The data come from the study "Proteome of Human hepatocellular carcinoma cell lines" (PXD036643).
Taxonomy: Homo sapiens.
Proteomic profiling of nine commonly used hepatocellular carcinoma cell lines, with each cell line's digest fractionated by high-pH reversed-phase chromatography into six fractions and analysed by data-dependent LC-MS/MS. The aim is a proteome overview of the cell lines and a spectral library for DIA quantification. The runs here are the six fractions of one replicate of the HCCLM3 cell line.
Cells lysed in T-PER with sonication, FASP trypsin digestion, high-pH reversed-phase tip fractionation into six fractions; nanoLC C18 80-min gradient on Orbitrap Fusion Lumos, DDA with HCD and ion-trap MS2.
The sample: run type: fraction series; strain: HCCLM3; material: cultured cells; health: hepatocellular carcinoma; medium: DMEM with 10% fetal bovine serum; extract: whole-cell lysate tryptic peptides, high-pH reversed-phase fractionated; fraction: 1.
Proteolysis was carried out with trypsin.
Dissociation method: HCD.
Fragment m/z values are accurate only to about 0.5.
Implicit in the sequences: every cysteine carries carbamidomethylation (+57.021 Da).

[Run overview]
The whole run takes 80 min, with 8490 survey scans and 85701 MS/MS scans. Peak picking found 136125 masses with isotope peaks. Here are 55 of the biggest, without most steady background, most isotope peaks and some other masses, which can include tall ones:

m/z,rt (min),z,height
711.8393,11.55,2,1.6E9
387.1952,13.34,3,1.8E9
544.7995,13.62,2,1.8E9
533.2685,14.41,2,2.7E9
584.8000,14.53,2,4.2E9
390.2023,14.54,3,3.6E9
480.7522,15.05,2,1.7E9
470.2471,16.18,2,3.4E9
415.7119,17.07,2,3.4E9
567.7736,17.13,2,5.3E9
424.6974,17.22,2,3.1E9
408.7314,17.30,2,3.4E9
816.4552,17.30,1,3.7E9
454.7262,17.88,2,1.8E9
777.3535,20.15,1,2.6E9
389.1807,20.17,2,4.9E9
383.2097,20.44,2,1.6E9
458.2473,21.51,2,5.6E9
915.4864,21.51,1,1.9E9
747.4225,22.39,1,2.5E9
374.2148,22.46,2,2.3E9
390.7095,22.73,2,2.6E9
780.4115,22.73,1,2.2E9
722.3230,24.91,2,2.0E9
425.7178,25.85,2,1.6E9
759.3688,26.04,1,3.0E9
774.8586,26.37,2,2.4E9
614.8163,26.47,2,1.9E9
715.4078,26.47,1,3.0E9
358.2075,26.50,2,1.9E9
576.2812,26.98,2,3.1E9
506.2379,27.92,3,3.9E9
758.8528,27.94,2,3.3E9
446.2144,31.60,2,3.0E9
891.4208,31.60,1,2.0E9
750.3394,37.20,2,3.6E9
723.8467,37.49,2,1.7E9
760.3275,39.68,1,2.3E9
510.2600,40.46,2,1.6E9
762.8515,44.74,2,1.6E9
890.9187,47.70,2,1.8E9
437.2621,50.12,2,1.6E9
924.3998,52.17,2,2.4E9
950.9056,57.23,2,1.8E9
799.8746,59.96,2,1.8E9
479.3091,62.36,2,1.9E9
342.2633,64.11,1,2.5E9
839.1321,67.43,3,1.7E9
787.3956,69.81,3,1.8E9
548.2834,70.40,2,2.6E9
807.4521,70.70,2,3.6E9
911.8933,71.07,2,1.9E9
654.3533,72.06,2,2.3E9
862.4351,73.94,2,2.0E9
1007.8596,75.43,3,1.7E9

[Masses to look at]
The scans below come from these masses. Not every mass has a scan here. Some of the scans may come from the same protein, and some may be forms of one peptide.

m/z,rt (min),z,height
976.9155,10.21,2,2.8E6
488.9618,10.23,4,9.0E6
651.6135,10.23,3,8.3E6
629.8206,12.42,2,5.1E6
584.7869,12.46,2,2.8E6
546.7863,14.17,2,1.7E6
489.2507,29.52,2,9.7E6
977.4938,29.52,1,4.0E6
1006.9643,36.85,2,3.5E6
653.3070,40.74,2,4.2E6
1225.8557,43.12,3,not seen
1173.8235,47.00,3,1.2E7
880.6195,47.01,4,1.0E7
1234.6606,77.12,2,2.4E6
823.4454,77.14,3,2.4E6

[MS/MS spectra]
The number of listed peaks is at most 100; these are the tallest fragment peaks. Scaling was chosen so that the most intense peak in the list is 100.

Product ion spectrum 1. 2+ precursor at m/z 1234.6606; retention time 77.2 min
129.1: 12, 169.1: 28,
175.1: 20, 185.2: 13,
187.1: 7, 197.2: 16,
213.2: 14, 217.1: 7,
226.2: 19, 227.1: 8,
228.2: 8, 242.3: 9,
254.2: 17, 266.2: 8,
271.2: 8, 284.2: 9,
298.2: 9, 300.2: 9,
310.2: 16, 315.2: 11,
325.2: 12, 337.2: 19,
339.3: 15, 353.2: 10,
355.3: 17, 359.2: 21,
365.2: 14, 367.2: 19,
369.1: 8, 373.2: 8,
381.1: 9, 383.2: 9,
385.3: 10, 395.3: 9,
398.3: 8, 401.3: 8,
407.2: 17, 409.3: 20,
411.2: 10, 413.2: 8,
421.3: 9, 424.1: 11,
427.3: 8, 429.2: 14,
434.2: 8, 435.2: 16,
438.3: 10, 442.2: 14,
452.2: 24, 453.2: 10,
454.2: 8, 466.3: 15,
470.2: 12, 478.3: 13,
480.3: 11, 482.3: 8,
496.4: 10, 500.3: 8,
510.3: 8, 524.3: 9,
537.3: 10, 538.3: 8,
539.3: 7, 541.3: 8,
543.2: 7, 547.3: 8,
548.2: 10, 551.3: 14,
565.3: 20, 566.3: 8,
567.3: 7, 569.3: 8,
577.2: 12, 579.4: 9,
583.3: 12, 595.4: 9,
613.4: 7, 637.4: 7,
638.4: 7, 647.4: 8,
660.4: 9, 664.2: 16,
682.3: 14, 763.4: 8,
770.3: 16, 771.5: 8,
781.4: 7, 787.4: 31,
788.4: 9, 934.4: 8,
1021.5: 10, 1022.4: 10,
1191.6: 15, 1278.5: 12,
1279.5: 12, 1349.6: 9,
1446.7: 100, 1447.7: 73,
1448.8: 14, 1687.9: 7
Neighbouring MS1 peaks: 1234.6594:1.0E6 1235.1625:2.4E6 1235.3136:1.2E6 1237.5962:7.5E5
Shortlist:
1. VSEGPVLVLQPASGLSFPAMEALR | near certain
From: Sodium-independent sulfate anion transporter (SLC26A11, Q86WA9)
Identified fragments:
169.1,b2-H2O
175.1,y1
187.1,b2
271.2,y2-NH3
298.2,b3-H2O
359.2,y3
373.2,b4
442.2,a5
452.2,b5-H2O
470.2,b5
541.3,a6
551.3,b6-H2O
569.3,b6
664.2,b7-H2O
682.3,b7
763.4,b8-H2O
781.4,b8
787.4,y7
788.4,y7 M+1
934.4,y8
1021.5,y9
1191.6,y11
1278.5,y12
1349.6,y13
1446.7,y14
1687.9,y16

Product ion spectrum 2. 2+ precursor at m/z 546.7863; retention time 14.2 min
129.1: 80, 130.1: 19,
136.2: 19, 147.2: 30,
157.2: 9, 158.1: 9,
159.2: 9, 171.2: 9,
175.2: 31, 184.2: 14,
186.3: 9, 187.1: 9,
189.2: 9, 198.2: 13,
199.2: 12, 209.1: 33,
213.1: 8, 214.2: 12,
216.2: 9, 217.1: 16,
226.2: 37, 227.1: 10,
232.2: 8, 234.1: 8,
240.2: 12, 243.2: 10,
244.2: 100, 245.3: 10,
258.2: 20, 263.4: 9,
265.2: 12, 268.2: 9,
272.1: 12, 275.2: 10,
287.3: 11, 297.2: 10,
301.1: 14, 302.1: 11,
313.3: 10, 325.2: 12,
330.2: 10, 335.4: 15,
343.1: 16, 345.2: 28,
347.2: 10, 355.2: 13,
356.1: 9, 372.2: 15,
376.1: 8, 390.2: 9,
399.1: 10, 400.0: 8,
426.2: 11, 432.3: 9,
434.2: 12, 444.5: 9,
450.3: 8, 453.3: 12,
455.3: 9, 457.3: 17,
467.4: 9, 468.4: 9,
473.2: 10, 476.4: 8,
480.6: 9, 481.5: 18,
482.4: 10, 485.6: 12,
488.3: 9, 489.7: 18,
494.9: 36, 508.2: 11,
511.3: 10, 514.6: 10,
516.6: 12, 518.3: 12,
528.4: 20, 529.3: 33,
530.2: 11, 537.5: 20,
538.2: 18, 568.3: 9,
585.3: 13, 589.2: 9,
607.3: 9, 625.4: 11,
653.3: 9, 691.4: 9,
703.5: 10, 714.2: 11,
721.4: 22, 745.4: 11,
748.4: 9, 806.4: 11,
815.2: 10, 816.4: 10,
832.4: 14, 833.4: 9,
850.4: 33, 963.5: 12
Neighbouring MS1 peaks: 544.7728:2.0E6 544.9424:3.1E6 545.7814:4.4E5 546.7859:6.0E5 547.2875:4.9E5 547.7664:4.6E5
Shortlist:
1. NKENVYTPK | near certain
From: Maternal embryonic leucine zipper kinase (MELK, Q14680)
Identified fragments:
129.1,y1-H2O
136.2,imm Y
147.2,y1
226.2,y2-H2O or b2-NH3
243.2,b2
244.2,y2
345.2,y3
355.2,b3-NH3
372.2,b3
508.2,y4
568.3,b5-NH3
585.3,b5
607.3,y5
721.4,y6
748.4,b6
832.4,b7-NH3 or y7-H2O
850.4,y7

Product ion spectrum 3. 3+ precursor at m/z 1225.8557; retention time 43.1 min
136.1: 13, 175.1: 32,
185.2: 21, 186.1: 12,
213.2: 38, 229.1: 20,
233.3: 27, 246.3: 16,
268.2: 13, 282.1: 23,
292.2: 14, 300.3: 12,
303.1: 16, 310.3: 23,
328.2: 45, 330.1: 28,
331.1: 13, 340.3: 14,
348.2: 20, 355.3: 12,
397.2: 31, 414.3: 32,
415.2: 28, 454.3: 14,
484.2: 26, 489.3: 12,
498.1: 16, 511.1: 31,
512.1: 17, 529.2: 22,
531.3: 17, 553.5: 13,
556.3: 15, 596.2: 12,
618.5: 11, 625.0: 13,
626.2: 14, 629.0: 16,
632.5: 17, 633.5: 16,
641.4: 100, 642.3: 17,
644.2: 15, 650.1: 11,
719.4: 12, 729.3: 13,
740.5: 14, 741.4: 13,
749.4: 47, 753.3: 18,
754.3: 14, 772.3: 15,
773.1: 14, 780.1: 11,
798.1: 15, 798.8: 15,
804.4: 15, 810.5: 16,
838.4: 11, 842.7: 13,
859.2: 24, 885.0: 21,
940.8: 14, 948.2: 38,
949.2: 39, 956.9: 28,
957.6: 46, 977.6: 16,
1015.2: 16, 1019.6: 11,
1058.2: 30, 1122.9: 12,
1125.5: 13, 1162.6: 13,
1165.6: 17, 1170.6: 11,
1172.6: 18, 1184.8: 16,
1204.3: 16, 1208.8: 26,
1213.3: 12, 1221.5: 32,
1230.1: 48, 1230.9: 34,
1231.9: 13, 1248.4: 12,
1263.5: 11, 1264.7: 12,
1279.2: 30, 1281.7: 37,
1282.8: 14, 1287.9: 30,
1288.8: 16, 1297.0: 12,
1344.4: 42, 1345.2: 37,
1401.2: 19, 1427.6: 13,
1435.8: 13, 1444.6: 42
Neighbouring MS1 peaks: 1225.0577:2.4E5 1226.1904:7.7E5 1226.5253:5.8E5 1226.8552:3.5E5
Shortlist:
1. DPDSNPYSLLDNTESDQTADTDASESHHSTNRR | near certain
From: RNA-binding protein FXR1 (FXR1, P51114)
Identified fragments:
136.1,imm Y
175.1,y1
185.2,a2
213.2,b2
328.2,b3
397.2,b4-H2O
454.3,y7 2+
529.2,b5
641.4,y11 2+
842.7,y15 2+
956.9,y17 2+
977.6,y8-NH3
1058.2,y19 2+
1122.9,y20 2+
1230.1,y22 2+
1264.7,y11-NH3
1281.7,y11
1282.8,y11 M+1
1287.9,y23 2+
1344.4,y24 2+
1444.6,y26 2+ or b27-H2O 2+

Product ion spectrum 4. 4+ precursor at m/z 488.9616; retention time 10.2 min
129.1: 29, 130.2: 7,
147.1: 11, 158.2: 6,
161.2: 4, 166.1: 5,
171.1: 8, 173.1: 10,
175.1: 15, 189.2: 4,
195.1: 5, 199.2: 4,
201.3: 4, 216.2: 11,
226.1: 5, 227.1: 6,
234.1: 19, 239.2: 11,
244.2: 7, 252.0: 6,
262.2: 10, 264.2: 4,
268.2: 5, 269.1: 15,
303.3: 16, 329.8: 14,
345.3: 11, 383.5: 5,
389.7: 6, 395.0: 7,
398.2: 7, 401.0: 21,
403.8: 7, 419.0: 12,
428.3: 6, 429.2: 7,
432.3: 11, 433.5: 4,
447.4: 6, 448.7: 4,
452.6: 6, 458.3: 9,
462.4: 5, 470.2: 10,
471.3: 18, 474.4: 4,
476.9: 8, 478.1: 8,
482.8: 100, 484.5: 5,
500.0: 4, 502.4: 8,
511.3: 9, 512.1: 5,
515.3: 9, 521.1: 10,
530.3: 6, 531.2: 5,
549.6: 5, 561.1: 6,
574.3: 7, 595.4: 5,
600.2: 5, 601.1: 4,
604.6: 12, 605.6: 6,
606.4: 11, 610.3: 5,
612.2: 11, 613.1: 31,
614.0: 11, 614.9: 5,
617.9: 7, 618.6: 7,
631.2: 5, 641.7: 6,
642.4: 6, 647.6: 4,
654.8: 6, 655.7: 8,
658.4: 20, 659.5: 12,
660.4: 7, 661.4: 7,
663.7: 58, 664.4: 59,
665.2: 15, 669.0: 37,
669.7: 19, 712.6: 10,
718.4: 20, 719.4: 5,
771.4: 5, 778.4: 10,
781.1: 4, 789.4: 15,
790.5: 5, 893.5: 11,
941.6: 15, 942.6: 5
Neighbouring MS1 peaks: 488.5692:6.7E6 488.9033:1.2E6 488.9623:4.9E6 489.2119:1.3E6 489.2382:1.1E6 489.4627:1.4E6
Shortlist:
1. TCMHTVSDKDGDKDESK | near certain
From: Rab proteins geranylgeranyltransferase component A 2 (CHML, P26374)
Identified fragments:
129.1,y1-H2O
147.1,y1
216.2,y2-H2O
234.1,y2
262.2,b2
345.3,y3-H2O
511.3,y9 2+
521.1,y14 3+
530.3,b4
606.4,y5
612.2,y11 2+ or y16-H2O 3+
631.2,b5
712.6,y13 2+
778.4,y7
789.4,a7
893.5,y8

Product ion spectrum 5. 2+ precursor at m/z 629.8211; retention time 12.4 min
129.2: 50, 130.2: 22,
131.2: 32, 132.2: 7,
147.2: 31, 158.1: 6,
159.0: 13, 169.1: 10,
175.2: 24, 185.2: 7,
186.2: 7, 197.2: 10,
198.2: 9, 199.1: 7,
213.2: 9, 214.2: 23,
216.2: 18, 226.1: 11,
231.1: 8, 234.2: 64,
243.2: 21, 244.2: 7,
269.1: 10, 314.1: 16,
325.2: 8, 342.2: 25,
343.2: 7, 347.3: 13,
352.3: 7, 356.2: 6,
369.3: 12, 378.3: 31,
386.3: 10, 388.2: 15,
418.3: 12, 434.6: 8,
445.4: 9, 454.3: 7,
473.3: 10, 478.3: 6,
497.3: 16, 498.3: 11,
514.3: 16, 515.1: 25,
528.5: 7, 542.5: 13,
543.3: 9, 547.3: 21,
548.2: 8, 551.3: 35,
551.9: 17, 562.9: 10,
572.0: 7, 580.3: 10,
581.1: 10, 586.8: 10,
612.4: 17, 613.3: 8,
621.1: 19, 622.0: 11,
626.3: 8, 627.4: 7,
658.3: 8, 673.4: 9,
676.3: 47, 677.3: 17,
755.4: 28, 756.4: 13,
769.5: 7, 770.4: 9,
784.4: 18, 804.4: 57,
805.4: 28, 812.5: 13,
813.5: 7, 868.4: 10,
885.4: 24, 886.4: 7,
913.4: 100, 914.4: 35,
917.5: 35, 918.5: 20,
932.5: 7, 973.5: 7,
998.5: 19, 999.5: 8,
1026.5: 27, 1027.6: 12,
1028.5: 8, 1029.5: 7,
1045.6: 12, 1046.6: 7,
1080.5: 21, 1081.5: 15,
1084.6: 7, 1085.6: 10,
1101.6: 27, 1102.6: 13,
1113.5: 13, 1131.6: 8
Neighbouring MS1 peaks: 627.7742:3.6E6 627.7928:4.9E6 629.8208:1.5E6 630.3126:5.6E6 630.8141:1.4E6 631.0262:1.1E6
Shortlist:
1. VNQLKEENER | near certain
From: CCAAT/enhancer-binding protein gamma (CEBPG, P53567)
Identified fragments:
158.1,y1-NH3
175.2,y1
197.2,b2-NH3
214.2,b2
325.2,b3-NH3
342.2,b3
418.3,y3
478.3,b8 2+
547.3,y4
548.2,y4 M+1
580.3,y9 2+
621.1,precursor-H2O 2+
658.3,y5-H2O
676.3,y5
677.3,y5 M+1
804.4,y6
805.4,y6 M+1
917.5,y7
918.5,y7 M+1
1045.6,y8
1046.6,y8 M+1
1084.6,b9

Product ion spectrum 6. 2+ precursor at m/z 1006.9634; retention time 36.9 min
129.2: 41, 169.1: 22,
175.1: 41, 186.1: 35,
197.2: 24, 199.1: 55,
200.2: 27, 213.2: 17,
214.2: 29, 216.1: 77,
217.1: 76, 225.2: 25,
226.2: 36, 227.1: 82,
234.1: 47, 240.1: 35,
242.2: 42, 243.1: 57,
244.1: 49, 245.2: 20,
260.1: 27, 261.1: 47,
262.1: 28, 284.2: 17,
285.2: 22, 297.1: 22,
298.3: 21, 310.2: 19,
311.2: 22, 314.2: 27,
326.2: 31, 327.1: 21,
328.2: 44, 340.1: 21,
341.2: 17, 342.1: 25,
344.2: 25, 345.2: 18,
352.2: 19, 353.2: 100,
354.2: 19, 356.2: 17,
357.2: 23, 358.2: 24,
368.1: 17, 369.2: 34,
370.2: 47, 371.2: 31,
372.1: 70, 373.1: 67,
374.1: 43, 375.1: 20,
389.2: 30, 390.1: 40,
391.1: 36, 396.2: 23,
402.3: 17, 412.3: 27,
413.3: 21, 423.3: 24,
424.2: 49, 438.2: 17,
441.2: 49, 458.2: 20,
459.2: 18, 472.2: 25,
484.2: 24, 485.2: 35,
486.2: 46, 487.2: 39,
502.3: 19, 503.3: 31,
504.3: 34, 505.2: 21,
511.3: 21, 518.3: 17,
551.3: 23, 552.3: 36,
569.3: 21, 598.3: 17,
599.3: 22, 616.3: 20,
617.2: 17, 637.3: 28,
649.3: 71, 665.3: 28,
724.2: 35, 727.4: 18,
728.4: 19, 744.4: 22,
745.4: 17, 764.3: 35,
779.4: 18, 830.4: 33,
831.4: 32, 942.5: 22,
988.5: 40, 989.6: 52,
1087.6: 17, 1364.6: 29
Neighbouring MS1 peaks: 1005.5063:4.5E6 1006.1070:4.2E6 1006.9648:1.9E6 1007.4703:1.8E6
Shortlist:
1. QLQAQIDNQNDPEVGQQS with an M+1 precursor | very likely
Identified fragments:
214.2,a2
225.2,b2-NH3
234.1,y2
242.2,b2
342.1,a3
344.2,y3-H2O
352.2,b3-H2O
353.2,b3-NH3
354.2,b3-NH3 M+1
370.2,b3
402.3,y4-NH3
423.3,b4-H2O
424.2,b4-NH3
441.2,b4
518.3,y5
551.3,b5-H2O
552.3,b5-NH3
569.3,b5
665.3,b6-NH3
727.4,y7-NH3
744.4,y7
779.4,b7-H2O

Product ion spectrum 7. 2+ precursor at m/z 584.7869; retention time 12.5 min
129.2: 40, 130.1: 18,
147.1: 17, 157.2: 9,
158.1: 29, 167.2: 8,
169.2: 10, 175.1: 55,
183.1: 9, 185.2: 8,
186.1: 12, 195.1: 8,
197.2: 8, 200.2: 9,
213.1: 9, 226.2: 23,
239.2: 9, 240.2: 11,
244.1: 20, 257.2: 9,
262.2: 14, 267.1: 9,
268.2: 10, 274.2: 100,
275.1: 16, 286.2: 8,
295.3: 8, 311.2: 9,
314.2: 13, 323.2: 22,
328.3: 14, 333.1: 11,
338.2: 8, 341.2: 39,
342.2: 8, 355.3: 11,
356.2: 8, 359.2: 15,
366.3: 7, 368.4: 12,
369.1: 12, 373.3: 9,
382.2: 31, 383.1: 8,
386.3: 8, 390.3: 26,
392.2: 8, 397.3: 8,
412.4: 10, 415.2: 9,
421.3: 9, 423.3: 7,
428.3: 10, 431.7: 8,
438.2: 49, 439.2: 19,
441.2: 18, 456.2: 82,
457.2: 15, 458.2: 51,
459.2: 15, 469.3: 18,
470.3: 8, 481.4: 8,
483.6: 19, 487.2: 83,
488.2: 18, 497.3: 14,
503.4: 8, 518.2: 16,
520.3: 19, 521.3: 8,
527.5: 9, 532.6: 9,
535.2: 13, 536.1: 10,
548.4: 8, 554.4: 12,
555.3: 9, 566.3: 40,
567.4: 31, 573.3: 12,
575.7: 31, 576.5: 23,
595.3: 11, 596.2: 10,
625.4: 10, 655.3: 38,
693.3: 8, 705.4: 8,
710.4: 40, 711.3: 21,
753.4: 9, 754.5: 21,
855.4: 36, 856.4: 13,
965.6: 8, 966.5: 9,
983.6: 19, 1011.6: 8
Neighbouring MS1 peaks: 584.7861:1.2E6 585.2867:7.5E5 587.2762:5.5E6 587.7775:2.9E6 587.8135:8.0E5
Shortlist:
1. NAQTVHEDVR | near certain
From: E3 ubiquitin-protein ligase CHFR (CHFR, Q96EP1)
Identified fragments:
158.1,a2 or y1-NH3
169.2,b2-NH3
175.1,y1
186.1,b2
257.2,y2-NH3
274.2,y2
286.2,a3
314.2,b3
328.3,y5 2+
415.2,b4
428.3,y7 2+
497.3,b5-NH3
518.2,y4
575.7,precursor-H2O 2+
655.3,y5
754.5,y6
855.4,y7
856.4,y7 M+1
965.6,y8-H2O
983.6,y8

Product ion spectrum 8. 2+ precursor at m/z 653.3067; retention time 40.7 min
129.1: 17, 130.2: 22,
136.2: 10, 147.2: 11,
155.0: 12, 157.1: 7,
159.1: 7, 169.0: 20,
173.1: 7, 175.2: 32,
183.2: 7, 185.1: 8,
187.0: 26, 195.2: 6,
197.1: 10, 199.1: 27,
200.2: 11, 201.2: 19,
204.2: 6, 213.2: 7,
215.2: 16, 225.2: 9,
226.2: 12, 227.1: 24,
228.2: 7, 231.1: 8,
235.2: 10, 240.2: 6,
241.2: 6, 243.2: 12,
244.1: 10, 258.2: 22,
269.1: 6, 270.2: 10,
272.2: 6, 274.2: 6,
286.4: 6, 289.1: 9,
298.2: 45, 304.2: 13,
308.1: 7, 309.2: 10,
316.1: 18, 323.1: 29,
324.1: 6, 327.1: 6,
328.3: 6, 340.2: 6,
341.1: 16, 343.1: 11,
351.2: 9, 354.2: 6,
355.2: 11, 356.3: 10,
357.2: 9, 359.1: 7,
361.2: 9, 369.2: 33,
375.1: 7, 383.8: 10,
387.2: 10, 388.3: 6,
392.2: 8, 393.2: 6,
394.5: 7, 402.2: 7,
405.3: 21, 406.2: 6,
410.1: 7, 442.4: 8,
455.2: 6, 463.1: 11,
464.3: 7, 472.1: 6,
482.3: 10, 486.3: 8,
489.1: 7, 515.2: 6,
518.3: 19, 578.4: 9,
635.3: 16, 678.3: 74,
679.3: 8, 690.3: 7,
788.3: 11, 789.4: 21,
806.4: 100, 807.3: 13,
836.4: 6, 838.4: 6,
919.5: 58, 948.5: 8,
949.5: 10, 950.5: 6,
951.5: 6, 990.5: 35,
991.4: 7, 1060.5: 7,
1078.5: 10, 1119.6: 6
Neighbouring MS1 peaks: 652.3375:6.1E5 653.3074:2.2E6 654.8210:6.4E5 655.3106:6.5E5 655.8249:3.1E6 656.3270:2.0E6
Shortlist:
1. EGEALQCLTER | near certain
From: Lysine-specific demethylase 5C (KDM5C, P41229) (or a close relative)
Identified fragments:
157.1,y1-H2O
159.1,a2
169.0,b2-H2O
175.2,y1
187.0,b2
298.2,b3-H2O
304.2,y2
316.1,b3
359.1,a4
369.2,b4-H2O
387.2,b4 or y3-H2O
405.3,y3
406.2,y3 M+1
482.3,b5-H2O
518.3,y4
678.3,y5
679.3,y5 M+1
788.3,b7
789.4,y6-NH3
806.4,y6
807.3,y6 M+1
919.5,y7
990.5,y8
991.4,y8 M+1
1119.6,y9

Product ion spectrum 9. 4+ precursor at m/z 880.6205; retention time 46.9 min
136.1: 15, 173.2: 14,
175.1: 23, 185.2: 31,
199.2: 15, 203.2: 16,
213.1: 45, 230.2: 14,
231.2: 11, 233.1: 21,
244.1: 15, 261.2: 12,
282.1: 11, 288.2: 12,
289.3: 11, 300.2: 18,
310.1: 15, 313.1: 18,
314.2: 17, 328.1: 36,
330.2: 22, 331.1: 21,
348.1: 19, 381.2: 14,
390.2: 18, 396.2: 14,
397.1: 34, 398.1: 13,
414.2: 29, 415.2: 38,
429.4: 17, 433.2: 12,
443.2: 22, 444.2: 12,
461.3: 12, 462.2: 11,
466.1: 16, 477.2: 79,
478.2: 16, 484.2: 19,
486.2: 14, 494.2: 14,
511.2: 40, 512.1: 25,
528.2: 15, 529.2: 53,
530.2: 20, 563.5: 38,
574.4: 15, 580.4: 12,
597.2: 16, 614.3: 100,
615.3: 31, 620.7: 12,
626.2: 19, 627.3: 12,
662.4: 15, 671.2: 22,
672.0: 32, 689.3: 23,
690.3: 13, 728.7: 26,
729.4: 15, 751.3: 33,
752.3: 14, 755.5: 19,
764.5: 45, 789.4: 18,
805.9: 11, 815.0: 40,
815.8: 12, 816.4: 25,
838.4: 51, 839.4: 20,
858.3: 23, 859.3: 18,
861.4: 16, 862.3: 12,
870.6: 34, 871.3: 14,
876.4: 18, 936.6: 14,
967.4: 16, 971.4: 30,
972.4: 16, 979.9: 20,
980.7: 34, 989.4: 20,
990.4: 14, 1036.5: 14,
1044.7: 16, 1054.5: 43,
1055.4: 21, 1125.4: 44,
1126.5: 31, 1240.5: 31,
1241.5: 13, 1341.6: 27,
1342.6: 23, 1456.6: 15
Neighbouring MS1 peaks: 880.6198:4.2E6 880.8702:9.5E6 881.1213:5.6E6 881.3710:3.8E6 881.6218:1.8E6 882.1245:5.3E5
Relative to scan 3, this peptide measures about 156.09 Da lighter. The peaks in common include that scan's b2, b3, b5 and y1. Moved by the same mass, divided by the ion's charge: scan 3's y11 to 1125.4 (y10 here), y11 2+ to 563.5 (y10 2+ here), y15 2+ to 764.5 (y14 2+ here), y19 2+ to 979.9 (y18 2+ here).
Shortlist:
1. DPDSNPYSLLDNTESDQTADTDASESHHSTNR | near certain
From: RNA-binding protein FXR1 (FXR1, P51114)
Identified fragments:
136.1,imm Y
175.1,y1
185.2,a2
213.1,b2
310.1,b3-H2O
328.1,b3
390.2,y3
397.1,b4-H2O
398.1,b4-H2O M+1
415.2,b4
477.2,y4
478.2,y4 M+1
484.2,y8 2+
511.2,b5-H2O
529.2,b5
530.2,b5 M+1
563.5,y10 2+
597.2,y5-NH3
614.3,y5
615.3,y5 M+1
626.2,b6
671.2,y12 2+
751.3,y6
752.3,y6 M+1
764.5,y14 2+
789.4,b7
815.0,y15 2+
838.4,y7
839.4,y7 M+1
858.3,b8-H2O
876.4,b8
936.6,y17 2+
967.4,y8
971.4,b9-H2O
979.9,y18 2+
989.4,b9
990.4,b9 M+1
1036.5,y9-H2O
1054.5,y9
1055.4,y9 M+1
1125.4,y10
1126.5,y10 M+1
1240.5,y11
1241.5,y11 M+1
1341.6,y12
1342.6,y12 M+1
1456.6,y13

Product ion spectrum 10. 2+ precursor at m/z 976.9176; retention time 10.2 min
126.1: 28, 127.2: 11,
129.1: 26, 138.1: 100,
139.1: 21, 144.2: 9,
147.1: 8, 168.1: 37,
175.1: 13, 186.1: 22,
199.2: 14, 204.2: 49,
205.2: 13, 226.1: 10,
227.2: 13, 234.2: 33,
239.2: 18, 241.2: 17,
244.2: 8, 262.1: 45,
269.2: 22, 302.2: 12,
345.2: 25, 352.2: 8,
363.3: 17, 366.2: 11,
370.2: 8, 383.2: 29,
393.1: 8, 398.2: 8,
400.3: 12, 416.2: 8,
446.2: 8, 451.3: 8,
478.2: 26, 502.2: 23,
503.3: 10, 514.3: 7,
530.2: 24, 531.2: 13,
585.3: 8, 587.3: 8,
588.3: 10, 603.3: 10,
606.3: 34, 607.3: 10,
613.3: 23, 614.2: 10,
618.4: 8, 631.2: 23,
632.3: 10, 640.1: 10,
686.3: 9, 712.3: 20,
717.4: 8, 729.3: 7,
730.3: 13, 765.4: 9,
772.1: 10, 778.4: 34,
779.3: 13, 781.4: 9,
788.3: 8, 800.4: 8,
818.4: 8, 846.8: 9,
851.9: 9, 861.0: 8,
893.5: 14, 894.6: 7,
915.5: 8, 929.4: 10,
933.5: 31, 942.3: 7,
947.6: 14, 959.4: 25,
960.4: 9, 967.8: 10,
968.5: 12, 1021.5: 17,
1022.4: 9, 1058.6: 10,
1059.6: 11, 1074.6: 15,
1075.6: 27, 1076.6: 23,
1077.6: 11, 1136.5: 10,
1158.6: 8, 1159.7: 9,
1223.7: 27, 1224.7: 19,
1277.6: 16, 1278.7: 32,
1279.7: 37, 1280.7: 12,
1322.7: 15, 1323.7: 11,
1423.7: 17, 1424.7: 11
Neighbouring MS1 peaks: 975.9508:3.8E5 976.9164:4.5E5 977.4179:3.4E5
The same neutral mass as scan 4, at another charge and at about the same time. Recurring here: scan 4's b2, b4, b5, y1, y5, y7 and y8.
Shortlist:
1. TCMHTVSDKDGDKDESK | near certain
From: Rab proteins geranylgeranyltransferase component A 2 (CHML, P26374)
Identified fragments:
129.1,y1-H2O
147.1,y1
234.2,y2 or a2
262.1,b2
345.2,y3-H2O
363.3,y3
393.1,b3
478.2,y4
502.2,a4
530.2,b4
588.3,y5-H2O or b10 2+
603.3,a5
606.3,y5
607.3,y5 M+1
613.3,b5-H2O
614.2,b5-H2O M+1
631.2,b5
632.3,b5 M+1
712.3,b6-H2O
729.3,b13-H2O 2+
730.3,b6
778.4,y7
779.3,y7 M+1
800.4,b7-NH3
893.5,y8
894.6,y8 M+1
1021.5,y9
1022.4,y9 M+1
1136.5,y10
1158.6,b10-NH3
1223.7,y11
1224.7,y11 M+1
1322.7,y12
1323.7,y12 M+1
1423.7,y13
1424.7,y13 M+1

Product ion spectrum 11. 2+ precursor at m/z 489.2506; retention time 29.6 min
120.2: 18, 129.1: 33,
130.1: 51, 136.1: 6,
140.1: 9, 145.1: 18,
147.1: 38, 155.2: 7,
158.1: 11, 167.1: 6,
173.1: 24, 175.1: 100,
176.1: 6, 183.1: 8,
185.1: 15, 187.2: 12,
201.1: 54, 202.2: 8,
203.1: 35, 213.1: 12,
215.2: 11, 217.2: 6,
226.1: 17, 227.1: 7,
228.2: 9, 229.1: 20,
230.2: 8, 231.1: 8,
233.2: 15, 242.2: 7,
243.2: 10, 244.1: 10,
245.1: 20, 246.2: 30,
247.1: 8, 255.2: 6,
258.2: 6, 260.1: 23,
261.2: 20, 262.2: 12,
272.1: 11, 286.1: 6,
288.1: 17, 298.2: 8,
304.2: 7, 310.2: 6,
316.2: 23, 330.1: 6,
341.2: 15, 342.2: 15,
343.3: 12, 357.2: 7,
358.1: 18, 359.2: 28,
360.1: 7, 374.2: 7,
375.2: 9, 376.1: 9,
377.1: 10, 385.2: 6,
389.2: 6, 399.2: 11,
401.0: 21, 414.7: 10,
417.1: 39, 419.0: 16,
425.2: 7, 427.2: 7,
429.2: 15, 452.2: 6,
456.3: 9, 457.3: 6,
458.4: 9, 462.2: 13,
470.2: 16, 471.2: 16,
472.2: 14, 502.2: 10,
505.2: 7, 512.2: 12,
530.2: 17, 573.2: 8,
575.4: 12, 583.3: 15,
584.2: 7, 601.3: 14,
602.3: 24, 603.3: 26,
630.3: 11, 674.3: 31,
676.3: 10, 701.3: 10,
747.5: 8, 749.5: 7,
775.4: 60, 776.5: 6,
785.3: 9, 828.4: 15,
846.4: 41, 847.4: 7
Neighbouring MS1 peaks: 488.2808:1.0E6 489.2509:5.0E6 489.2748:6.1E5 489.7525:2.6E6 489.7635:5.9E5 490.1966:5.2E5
Shortlist:
1. MATADEIVK | near certain
From: Triokinase/FMN cyclase (TKFC, Q3LXA3)
Identified fragments:
129.1,y1-H2O
147.1,y1
175.1,a2
185.1,b2-H2O
203.1,b2
229.1,y2-NH3
246.2,y2
286.1,b3-H2O
304.2,b3
342.2,y3-NH3
357.2,b4-H2O
359.2,y3
360.1,y3 M+1
375.2,b4
603.3,y5
674.3,y6
775.4,y7
776.5,y7 M+1
828.4,y8-H2O
846.4,y8
847.4,y8 M+1

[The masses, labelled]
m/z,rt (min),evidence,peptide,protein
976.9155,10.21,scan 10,TCMHTVSDKDGDKDESK,CHML
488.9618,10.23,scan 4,TCMHTVSDKDGDKDESK,CHML
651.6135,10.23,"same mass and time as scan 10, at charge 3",TCMHTVSDKDGDKDESK,CHML
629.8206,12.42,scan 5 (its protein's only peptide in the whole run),VNQLKEENER,CEBPG (rests on one peptide)
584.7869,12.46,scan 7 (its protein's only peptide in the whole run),NAQTVHEDVR,CHFR (rests on one peptide)
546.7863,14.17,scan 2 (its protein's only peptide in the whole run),NKENVYTPK,MELK (rests on one peptide)
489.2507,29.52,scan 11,MATADEIVK,TKFC
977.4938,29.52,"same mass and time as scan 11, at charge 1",MATADEIVK,TKFC
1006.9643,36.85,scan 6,QLQAQIDNQNDPEVGQQS with an M+1 precursor,-
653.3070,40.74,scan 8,EGEALQCLTER,KDM5C (or a close relative)
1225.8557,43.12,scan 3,DPDSNPYSLLDNTESDQTADTDASESHHSTNRR,FXR1
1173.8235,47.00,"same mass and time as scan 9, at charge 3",DPDSNPYSLLDNTESDQTADTDASESHHSTNR,FXR1
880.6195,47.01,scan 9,DPDSNPYSLLDNTESDQTADTDASESHHSTNR,FXR1
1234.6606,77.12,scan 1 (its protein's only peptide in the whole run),VSEGPVLVLQPASGLSFPAMEALR,SLC26A11 (rests on one peptide)
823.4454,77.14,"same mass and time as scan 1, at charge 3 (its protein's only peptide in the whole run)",VSEGPVLVLQPASGLSFPAMEALR,SLC26A11 (rests on one peptide)

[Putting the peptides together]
- Scans 3 and 9: 2 peptides of RNA-binding protein FXR1 (FXR1, P51114). These scans cover residues 471-503 of its 621 residues.